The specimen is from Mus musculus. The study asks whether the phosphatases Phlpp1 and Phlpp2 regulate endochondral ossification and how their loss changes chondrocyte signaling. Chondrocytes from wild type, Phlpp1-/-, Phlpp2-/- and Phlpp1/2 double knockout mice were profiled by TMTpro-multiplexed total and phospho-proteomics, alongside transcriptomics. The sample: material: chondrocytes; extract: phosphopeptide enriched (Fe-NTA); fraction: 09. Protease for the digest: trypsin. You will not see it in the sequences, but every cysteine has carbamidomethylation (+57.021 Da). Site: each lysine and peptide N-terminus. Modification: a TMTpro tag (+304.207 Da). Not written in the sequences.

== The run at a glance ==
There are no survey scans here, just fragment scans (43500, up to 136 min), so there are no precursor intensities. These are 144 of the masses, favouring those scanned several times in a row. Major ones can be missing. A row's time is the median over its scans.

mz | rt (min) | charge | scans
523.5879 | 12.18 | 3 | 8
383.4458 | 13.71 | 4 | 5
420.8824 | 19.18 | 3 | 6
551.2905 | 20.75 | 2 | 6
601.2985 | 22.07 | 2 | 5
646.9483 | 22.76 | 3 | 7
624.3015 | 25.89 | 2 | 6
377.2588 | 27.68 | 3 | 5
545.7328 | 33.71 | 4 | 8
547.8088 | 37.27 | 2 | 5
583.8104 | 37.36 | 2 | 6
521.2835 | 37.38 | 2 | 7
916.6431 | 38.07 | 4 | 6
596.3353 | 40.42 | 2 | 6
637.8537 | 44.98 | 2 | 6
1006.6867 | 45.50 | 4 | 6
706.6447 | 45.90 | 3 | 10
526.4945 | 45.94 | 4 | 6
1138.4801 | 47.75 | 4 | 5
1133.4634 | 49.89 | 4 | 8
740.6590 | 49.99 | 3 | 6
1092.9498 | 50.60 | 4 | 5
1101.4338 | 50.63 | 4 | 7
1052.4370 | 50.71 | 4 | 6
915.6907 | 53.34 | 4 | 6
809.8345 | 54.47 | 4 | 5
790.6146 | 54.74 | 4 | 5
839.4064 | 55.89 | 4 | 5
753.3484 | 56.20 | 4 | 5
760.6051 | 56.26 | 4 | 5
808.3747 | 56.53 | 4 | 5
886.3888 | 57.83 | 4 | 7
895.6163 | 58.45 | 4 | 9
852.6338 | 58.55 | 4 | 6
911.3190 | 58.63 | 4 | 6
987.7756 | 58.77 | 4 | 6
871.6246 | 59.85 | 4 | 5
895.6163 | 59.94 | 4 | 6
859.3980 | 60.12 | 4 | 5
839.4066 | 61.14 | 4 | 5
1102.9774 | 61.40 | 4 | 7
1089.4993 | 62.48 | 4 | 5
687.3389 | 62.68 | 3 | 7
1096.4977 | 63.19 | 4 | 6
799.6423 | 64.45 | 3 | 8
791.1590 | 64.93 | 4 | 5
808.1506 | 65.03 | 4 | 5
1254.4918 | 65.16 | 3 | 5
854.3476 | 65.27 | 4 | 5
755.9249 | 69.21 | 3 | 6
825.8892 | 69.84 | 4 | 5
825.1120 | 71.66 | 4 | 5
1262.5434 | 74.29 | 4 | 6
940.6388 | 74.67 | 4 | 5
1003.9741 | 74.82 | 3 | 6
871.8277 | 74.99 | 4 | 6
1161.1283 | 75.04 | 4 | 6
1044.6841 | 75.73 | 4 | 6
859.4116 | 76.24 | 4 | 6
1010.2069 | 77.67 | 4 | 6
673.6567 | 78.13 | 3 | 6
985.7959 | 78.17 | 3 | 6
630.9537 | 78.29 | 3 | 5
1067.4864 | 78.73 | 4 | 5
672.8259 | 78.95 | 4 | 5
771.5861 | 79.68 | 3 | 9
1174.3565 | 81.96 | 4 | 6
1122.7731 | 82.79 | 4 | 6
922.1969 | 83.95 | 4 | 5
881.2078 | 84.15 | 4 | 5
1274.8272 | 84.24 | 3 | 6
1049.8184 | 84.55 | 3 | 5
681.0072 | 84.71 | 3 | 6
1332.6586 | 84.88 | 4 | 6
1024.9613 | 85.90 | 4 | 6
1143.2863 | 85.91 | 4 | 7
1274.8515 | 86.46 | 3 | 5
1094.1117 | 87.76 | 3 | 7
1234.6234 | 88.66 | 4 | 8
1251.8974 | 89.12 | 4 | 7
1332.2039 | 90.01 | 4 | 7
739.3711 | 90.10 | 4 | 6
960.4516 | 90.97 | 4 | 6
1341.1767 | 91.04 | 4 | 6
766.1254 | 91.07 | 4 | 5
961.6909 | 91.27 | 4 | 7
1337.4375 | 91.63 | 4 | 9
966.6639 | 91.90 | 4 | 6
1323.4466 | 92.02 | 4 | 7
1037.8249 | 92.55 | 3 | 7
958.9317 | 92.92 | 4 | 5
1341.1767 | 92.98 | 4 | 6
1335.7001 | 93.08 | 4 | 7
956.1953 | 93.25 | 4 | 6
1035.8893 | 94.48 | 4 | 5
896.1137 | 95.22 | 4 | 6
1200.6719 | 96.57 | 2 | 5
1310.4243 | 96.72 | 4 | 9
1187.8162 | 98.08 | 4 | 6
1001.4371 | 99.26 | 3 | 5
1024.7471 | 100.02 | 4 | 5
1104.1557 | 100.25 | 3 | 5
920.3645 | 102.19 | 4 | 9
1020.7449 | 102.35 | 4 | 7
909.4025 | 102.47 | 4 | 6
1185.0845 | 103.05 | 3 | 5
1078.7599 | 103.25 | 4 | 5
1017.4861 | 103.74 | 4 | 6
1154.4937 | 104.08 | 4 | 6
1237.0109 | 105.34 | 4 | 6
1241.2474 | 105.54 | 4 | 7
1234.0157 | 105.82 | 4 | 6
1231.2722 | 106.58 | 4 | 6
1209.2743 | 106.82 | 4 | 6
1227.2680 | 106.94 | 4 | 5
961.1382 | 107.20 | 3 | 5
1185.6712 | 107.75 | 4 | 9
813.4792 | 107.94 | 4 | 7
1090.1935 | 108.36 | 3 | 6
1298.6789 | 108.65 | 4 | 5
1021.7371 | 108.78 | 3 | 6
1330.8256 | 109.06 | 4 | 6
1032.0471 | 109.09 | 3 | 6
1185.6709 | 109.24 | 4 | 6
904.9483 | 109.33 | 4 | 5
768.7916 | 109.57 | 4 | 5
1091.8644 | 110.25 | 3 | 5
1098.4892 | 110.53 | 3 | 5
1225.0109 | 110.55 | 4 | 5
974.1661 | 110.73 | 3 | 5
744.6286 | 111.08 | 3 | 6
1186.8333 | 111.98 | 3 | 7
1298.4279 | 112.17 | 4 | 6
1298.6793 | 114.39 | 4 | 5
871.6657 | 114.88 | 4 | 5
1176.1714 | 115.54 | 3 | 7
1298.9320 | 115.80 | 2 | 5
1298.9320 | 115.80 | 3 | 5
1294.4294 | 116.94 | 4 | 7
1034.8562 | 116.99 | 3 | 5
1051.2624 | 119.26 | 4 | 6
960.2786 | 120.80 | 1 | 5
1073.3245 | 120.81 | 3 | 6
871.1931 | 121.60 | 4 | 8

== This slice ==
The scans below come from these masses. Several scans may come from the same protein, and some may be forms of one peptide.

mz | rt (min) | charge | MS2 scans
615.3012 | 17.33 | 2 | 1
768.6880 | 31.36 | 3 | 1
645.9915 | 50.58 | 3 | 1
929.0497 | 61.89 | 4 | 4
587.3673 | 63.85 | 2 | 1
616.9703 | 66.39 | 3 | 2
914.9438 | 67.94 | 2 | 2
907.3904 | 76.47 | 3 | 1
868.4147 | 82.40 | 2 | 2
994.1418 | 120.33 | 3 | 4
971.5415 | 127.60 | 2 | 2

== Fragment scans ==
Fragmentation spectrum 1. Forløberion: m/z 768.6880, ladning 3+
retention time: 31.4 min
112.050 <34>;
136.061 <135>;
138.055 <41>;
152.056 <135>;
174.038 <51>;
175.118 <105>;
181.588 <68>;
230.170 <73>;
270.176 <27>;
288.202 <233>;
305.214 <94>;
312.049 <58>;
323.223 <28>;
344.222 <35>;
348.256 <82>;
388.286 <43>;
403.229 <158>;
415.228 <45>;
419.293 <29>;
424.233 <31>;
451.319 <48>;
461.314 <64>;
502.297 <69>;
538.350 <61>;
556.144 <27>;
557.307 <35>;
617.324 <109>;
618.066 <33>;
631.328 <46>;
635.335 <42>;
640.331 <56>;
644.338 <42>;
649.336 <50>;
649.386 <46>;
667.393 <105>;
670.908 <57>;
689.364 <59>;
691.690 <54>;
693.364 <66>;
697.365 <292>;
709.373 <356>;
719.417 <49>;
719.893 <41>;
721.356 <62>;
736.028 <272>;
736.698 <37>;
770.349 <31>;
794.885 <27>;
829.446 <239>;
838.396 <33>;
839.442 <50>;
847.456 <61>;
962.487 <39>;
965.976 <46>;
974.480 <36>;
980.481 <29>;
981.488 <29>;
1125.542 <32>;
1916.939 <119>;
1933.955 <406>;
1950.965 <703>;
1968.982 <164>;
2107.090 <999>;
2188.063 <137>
Fragment annotation:
451.319	y1
538.350	y2
667.393	y3
839.442	y5
461.314	b1
649.386	y3-H2O
640.331	y10-H3PO4^2+
829.446	b5-H3PO4
415.228	b5-H3PO4^2+
557.307	b8-H3PO4^2+
770.349	b12-H3PO4^2+
697.365	a3
736.028	p-H3PO4^3+
305.214	cleaved tag
Plausible peptides: {"RS[Phospho]PSDAGRSS[Phospho]GDESK": "45%", "RS[Phospho]PSDAGRS[Phospho]SGDESK": "30%", "RSPS[Phospho]DAGRSS[Phospho]GDESK": "10%", "RSPS[Phospho]DAGRS[Phospho]SGDESK": "5%"}
From: Neuron navigator 2 (Nav2, V9GXT3)

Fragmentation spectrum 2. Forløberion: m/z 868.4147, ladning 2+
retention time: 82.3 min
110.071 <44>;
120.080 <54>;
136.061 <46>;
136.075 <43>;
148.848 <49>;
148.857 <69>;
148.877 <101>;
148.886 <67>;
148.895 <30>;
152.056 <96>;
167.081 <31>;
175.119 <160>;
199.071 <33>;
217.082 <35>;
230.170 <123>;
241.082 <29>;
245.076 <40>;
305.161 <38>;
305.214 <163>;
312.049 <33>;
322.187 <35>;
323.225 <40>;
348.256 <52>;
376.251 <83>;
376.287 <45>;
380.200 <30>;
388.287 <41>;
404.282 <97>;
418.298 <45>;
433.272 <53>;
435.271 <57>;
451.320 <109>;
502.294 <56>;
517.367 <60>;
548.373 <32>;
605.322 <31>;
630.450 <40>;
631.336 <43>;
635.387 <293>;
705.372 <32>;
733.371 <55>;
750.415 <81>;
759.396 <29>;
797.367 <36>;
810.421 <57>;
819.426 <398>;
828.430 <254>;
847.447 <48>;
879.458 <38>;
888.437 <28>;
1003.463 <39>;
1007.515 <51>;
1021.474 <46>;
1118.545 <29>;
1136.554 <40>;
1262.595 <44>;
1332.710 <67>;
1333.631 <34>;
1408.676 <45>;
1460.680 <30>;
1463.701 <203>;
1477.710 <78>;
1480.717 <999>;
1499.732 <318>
Fragment annotation:
175.119	y1
322.187	y2
435.271	y3
635.387	y5
750.415	y6
879.458	y7
1007.515	y8
1136.554	y9
376.251	b1
433.272	b2
305.161	y2-NH3
1118.545	y9-H2O
1262.595	y11-H3PO4
502.294	b3-H3PO4
631.336	b4-H3PO4
759.396	b5-H3PO4
888.437	b6-H3PO4
1003.463	b7-H3PO4
348.256	a1
819.426	p-H3PO4^2+
120.080	F immonium
305.214	cleaved tag
Plausible peptides: {"AGS[Phospho]EQEDTVLFR": "99%"}
From: Survival motor neuron protein (Smn1, P97801)

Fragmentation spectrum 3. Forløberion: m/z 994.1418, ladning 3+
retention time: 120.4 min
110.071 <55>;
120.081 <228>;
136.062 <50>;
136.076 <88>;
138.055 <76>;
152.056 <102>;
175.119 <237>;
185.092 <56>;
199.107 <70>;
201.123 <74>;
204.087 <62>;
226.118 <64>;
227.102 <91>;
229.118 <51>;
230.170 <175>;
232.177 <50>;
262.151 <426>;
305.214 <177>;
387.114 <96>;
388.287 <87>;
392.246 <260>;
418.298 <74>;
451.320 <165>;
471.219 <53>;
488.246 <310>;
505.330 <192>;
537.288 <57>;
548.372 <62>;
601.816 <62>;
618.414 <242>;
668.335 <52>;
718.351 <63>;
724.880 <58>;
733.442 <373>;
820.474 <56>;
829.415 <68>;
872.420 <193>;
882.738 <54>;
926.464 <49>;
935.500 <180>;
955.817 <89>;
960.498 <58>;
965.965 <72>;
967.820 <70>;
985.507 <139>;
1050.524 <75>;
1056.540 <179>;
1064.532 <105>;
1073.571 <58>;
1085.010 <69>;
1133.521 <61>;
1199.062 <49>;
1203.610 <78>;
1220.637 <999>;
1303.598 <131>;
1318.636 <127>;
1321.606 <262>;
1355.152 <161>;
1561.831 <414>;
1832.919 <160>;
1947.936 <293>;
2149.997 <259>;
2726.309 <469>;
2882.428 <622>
Fragment annotation:
175.119	y1
262.151	y2
488.246	y4
1073.571	y10
537.288	y10^2+
1220.637	y11
668.335	y12^2+
724.880	y13^2+
1561.831	y14
392.246	b1
505.330	b2
618.414	b3
733.442	b4
820.474	b5
935.500	b6
1050.524	b7
471.219	y4-NH3
872.420	y8-NH3
985.507	y9-NH3
1056.540	y10-NH3
1203.610	y11-NH3
601.816	y11-H2O^2+
1318.636	y12-NH3
1832.919	y17-H3PO4
1947.936	y18-H3PO4
2149.997	y20-H3PO4
1321.606	b10-H3PO4
199.107	PE-CO internal
201.123	LS internal
227.102	PE internal
229.118	LD internal
120.081	F immonium
305.214	cleaved tag
Plausible peptides: {"SLLDSDDS[Phospho]SDLLDFALSASRPESR": "65%", "SLLDSDDSS[Phospho]DLLDFALSASRPESR": "30%"}
From: Transcription factor Gibbin (Ahdc1, Q6PAL7)

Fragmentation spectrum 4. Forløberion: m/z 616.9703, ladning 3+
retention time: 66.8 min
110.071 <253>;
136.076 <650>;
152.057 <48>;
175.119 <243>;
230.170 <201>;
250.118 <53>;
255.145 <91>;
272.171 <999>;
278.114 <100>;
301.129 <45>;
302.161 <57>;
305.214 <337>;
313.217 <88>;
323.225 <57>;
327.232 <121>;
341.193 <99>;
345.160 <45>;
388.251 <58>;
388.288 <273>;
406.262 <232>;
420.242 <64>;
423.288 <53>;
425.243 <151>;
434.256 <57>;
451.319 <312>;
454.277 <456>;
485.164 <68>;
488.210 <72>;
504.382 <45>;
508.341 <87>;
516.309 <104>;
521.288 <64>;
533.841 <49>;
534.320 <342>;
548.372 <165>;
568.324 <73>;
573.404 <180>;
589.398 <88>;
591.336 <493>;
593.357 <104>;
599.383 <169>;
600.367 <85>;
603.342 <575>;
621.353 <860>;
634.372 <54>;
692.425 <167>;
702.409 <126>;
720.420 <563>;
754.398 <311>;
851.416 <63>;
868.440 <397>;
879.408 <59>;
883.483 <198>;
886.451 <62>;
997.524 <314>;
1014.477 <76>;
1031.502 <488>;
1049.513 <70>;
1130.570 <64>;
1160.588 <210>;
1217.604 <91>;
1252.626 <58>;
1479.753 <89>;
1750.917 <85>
Fragment annotation:
175.119	y1
272.171	y2
345.160	y5^2+
406.262	b1
534.320	b2
621.353	b3
720.420	b4
883.483	b5
997.524	b6
1160.588	b7
255.145	y2-NH3
341.193	y3-H3PO4
454.277	y4-H3PO4
591.336	y5-H3PO4
754.398	y6-H3PO4
868.440	y7-H3PO4
1031.502	y8-H3PO4
1130.570	y9-H3PO4
1217.604	y10-H3PO4
516.309	b2-H2O
603.342	b3-H2O
702.409	b4-H2O
1479.753	b10-H3PO4
593.357	a3
692.425	a4
250.118	YN-CO internal
278.114	YN internal
301.129	YH internal
110.071	H immonium
136.076	Y immonium
305.214	cleaved tag
Plausible peptides: {"TQSVYNYHLS[Phospho]PR": "99%"}
From: ETS domain-containing transcription factor ERF (Erf, P70459)

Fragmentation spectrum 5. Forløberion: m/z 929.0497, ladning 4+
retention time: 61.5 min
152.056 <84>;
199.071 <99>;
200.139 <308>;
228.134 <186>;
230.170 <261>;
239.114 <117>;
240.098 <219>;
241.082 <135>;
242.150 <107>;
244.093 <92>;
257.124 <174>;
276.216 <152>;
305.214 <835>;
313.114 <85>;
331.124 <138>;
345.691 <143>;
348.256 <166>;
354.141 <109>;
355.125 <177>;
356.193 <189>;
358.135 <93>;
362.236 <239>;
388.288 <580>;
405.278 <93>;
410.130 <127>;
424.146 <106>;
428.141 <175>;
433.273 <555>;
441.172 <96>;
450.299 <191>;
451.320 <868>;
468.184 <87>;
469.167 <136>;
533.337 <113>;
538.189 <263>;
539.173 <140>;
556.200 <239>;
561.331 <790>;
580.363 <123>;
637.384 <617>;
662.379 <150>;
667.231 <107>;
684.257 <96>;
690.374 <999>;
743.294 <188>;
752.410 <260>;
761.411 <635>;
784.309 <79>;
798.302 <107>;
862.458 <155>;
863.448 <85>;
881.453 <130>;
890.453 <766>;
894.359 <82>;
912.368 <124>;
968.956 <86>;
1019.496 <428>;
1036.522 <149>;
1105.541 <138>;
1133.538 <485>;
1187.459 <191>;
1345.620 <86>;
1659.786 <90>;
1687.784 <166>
Fragment annotation: none
Plausible peptides: unidentified

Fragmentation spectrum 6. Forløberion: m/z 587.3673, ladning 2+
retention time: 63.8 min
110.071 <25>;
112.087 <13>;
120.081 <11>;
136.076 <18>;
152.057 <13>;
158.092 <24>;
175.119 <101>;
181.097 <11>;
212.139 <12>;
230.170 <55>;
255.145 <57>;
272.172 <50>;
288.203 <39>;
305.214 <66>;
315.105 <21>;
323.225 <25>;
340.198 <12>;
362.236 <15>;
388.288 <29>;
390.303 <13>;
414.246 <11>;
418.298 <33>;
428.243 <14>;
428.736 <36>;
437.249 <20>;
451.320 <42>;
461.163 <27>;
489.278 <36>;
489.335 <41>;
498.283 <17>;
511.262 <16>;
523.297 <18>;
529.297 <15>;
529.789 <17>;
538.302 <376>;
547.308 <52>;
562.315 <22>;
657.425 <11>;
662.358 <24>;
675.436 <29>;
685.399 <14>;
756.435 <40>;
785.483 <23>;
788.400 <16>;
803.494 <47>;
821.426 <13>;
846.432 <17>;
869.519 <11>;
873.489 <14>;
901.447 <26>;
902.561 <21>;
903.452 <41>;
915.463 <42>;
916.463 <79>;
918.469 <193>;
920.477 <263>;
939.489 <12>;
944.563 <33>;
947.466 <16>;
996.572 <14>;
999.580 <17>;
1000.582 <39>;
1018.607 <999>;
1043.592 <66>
Fragment annotation:
175.119	y1
272.172	y2
685.399	y6
756.435	y7
418.298	b1
489.335	b2
675.436	b4
803.494	b5
902.561	b6
158.092	y1-NH3
255.145	y2-NH3
657.425	b4-H2O
785.483	b5-H2O
390.303	a1
112.087	R-NH3 immonium
305.214	cleaved tag
Plausible peptides: {"LAVSQVPR": "90%"}
From: Transketolase (Tkt, P40142)

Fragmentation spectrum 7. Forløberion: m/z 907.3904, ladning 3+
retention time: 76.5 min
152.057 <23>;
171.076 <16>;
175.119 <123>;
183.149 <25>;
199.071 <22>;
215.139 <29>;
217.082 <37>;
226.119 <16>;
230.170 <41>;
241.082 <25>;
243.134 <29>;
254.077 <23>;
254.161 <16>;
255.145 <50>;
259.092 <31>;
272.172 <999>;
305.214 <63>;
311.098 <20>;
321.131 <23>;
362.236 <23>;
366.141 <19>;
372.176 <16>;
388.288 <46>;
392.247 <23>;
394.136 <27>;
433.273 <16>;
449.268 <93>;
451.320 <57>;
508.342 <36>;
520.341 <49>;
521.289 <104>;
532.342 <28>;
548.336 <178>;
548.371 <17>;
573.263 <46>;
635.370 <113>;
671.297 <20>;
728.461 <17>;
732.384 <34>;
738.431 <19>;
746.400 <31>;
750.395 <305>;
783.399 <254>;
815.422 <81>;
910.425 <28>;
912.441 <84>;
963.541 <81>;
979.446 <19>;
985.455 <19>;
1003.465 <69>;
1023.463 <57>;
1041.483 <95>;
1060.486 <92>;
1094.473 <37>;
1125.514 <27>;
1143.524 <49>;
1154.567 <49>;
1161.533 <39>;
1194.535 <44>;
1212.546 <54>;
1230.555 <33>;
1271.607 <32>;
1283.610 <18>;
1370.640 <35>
Fragment annotation:
175.119	y1
272.172	y2
573.263	y5
783.399	y7
912.441	y8
1041.483	y9
1154.567	y10
1283.610	y11
1370.640	y12
362.236	b1
449.268	b2
548.336	b3
635.370	b4
750.395	b5
910.425	b6
254.161	y2-H2O
255.145	y2-NH3
732.384	b5-H2O
979.446	b7-H3PO4
1094.473	b8-H3PO4
520.341	a3
199.071	SE-H2O internal
215.139	EL-CO internal
217.082	SE internal
241.082	EE-H2O internal
243.134	EL internal
259.092	EE internal
372.176	ELE internal
305.214	cleaved tag
Plausible peptides: {"GSVSDCS[Phospho]DGTSELEEPLGEDPR": "85%", "GSVSDCSDGT[Phospho]SELEEPLGEDPR": "10%"}
From: ETS domain-containing transcription factor ERF (Erf, P70459)

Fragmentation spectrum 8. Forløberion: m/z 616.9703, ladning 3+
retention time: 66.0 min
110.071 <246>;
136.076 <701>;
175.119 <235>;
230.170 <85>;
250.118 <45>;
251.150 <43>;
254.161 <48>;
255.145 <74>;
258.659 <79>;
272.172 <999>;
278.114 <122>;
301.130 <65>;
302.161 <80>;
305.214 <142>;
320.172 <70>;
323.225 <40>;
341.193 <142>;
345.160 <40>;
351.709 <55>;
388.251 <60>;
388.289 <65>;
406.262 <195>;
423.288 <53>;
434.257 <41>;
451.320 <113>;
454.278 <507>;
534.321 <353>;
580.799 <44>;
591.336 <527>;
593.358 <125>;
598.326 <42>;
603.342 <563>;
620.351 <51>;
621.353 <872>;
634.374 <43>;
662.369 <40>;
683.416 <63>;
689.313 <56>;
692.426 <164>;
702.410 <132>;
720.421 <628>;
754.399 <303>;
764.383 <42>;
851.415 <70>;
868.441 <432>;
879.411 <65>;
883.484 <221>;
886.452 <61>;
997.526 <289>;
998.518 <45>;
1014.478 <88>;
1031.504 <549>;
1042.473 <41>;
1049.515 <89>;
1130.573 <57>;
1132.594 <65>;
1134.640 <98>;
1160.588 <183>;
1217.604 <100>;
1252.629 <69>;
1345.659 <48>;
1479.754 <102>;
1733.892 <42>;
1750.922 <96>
The same precursor as scan 4. Recurring here: scan 4's b3, b4, b5, b6, b7, y1, y2 and y5^2+.
Fragment annotation:
175.119	y1
272.172	y2
689.313	y5
345.160	y5^2+
406.262	b1
534.321	b2
621.353	b3
720.421	b4
883.484	b5
997.526	b6
1160.588	b7
254.161	y2-H2O
255.145	y2-NH3
341.193	y3-H3PO4
454.278	y4-H3PO4
591.336	y5-H3PO4
754.399	y6-H3PO4
868.441	y7-H3PO4
1031.504	y8-H3PO4
1130.573	y9-H3PO4
1217.604	y10-H3PO4
1345.659	y11-H3PO4
603.342	b3-H2O
702.410	b4-H2O
1479.754	b10-H3PO4
593.358	a3
692.426	a4
1132.594	a7
250.118	YN-CO internal
251.150	HL internal
278.114	YN internal
301.130	YH internal
110.071	H immonium
136.076	Y immonium
305.214	cleaved tag
Plausible peptides: {"TQSVYNYHLS[Phospho]PR": "99%"}
From: ETS domain-containing transcription factor ERF (Erf, P70459)

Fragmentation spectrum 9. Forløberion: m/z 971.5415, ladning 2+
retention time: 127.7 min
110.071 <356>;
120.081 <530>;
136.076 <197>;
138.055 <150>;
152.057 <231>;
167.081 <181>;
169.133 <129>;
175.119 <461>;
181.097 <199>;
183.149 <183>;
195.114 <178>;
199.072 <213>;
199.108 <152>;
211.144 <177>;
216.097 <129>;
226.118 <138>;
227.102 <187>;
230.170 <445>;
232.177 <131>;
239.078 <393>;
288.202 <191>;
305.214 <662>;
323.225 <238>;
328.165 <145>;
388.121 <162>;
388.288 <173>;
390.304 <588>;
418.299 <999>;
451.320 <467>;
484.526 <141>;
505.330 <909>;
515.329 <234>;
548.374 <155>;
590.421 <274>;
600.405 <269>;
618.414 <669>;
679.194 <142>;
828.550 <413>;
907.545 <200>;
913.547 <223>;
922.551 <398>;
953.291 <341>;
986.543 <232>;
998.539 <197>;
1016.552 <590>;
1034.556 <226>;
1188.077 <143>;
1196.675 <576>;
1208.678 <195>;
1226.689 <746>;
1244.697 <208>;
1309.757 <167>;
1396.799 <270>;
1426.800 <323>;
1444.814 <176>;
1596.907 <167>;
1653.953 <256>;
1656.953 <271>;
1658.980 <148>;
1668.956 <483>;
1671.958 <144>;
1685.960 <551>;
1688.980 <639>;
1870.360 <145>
Fragment annotation:
175.119	y1
288.202	y2
515.329	y4
418.299	b1
505.330	b2
618.414	b3
828.550	b5
1016.552	y9-H3PO4
1226.689	y11-H3PO4
1426.800	y13-H3PO4
600.405	b3-H2O
390.304	a1
590.421	a3
922.551	p-H3PO4^2+
120.081	F immonium
305.214	cleaved tag
Plausible peptides: {"ISLPLPTFSS[Phospho]LNLR": "55%", "ISLPLPTFS[Phospho]SLNLR": "25%", "ISLPLPT[Phospho]FSSLNLR": "20%"}
From: Vimentin (Vim, P20152)

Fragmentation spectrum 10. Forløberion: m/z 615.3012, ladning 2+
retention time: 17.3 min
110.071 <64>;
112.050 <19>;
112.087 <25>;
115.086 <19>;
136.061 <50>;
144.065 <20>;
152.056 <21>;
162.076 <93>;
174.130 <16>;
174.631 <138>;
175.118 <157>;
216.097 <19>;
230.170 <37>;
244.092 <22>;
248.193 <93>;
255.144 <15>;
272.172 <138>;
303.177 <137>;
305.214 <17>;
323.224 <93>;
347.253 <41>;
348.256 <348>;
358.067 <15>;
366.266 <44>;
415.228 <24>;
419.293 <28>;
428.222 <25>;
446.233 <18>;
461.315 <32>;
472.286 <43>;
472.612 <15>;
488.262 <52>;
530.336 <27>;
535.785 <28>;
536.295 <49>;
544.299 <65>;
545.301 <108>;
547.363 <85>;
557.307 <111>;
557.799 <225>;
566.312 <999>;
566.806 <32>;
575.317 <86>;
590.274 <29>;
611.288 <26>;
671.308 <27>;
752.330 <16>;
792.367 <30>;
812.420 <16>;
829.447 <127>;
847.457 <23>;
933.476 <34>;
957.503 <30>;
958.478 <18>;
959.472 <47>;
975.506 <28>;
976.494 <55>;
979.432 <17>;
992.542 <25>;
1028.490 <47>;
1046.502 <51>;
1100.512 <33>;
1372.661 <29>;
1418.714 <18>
Fragment annotation:
175.118	y1
303.177	y3
461.315	b1
671.308	y7-H3PO4
530.336	b2-H3PO4
611.288	b2-NH3
829.447	b5-H3PO4
415.228	b5-H3PO4^2+
957.503	b7-H3PO4
566.312	p-H3PO4^2+
244.092	DAG internal
112.087	R-NH3 immonium
305.214	cleaved tag
Plausible peptides: {"RS[Phospho]PSDAGR": "60%"}
From: Neuron navigator 2 (Nav2, V9GXT3), if the peptide is right

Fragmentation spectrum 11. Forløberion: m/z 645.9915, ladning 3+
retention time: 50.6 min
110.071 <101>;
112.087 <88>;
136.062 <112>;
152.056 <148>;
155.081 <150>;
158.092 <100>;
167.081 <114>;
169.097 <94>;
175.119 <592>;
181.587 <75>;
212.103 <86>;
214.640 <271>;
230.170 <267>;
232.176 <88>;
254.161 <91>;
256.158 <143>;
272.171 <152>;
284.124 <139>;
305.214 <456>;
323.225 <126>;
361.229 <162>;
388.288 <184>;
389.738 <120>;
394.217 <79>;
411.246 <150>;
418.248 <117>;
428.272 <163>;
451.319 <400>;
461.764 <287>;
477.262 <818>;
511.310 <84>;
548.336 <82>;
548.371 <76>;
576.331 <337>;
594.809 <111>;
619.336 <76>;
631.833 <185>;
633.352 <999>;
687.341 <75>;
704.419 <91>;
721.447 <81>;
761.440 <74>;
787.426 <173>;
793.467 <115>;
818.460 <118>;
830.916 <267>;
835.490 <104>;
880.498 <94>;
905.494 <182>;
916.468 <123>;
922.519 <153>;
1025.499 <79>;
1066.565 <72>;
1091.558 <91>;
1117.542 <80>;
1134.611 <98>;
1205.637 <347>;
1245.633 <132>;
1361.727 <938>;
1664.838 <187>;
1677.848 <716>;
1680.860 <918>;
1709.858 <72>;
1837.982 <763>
Fragment annotation:
175.119	y1
428.272	y3
214.640	y3^2+
477.262	b2
576.331	b3
633.352	b4
787.426	b6
916.468	b7
1117.542	b10
158.092	y1-NH3
411.246	y3-NH3
511.310	y4-H3PO4
256.158	y4-H3PO4^2+
721.447	y6-H3PO4
361.229	y6-H3PO4^2+
389.738	y7-H3PO4^2+
835.490	y8-H3PO4
418.248	y8-H3PO4^2+
922.519	y9-H3PO4
461.764	y9-H3PO4^2+
1205.637	y12-H3PO4
631.833	y13-H3PO4^2+
1361.727	y14-H3PO4
548.336	a3
155.081	GP internal
212.103	GPG internal
254.161	PR internal
284.124	PGE internal
112.087	R-NH3 immonium
305.214	cleaved tag
Plausible peptides: {"GDVGPGESGGPLT[Phospho]PRR": "99%"}
From: ETS domain-containing transcription factor ERF (Erf, P70459)

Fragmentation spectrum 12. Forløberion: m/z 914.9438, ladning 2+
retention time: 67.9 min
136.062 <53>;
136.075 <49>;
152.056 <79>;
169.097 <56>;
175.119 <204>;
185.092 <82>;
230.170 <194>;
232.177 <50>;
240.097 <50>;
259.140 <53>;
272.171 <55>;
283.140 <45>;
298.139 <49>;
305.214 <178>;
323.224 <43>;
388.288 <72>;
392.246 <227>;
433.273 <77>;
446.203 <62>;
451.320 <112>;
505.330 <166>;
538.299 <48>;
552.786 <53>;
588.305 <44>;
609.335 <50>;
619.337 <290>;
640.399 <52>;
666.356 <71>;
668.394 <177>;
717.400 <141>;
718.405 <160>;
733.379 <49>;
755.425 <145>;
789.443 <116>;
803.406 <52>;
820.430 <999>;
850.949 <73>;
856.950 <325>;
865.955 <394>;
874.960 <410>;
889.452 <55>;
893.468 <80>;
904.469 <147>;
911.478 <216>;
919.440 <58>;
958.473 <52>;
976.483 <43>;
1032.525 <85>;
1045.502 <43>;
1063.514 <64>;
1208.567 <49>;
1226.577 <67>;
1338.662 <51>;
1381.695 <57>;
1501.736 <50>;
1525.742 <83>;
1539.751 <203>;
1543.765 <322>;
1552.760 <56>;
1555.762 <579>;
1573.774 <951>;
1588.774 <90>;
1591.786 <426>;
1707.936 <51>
Fragment annotation:
175.119	y1
538.299	y4
609.335	y5
666.356	y6
820.430	y8
392.246	b1
505.330	b2
668.394	b3
755.425	b4
259.140	y2-NH3
803.406	y8-NH3
889.452	y9-H3PO4
976.483	y10-H3PO4
1063.514	y11-H3PO4
1226.577	y12-H3PO4
911.478	b6-H3PO4
640.399	a3
865.955	p-H3PO4^2+
283.140	PGGA internal
446.203	PGGAY internal
136.075	Y immonium
305.214	cleaved tag
Plausible peptides: {"SLYSSS[Phospho]PGGAYVTR": "90%", "SLYSS[Phospho]SPGGAYVTR": "5%"}
From: Vimentin (Vim, P20152)

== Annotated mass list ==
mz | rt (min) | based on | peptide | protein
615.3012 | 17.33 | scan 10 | RS[Phospho]PSDAGR (uncertain) | Nav2, if the peptide is right
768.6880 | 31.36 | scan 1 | RS[Phospho]PSDAGRSS[Phospho]GDESK (site uncertain) | Nav2
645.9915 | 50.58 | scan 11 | GDVGPGESGGPLT[Phospho]PRR | Erf
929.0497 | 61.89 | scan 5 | no label | -
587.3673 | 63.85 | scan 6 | LAVSQVPR | Tkt
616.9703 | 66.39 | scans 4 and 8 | TQSVYNYHLS[Phospho]PR | Erf
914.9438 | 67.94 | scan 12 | SLYSSS[Phospho]PGGAYVTR (site uncertain) | Vim
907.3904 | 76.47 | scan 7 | GSVSDCS[Phospho]DGTSELEEPLGEDPR (site uncertain) | Erf
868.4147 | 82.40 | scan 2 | AGS[Phospho]EQEDTVLFR | Smn1
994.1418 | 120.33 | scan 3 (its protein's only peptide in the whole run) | SLLDSDDS[Phospho]SDLLDFALSASRPESR (site uncertain) | Ahdc1 (rests on one peptide)
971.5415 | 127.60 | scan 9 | ISLPLPTFSS[Phospho]LNLR (site uncertain) | Vim

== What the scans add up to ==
- Scans 4, 7, 8 and 11: 3 peptides of ETS domain-containing transcription factor ERF (Erf, P70459). These scans cover residues 184-205, 318-329 and 517-532 of its 551 residues.
- Scans 9 and 12: 2 peptides of Vimentin (Vim, P20152). These scans cover residues 51-64 and 411-424 of its 466 residues.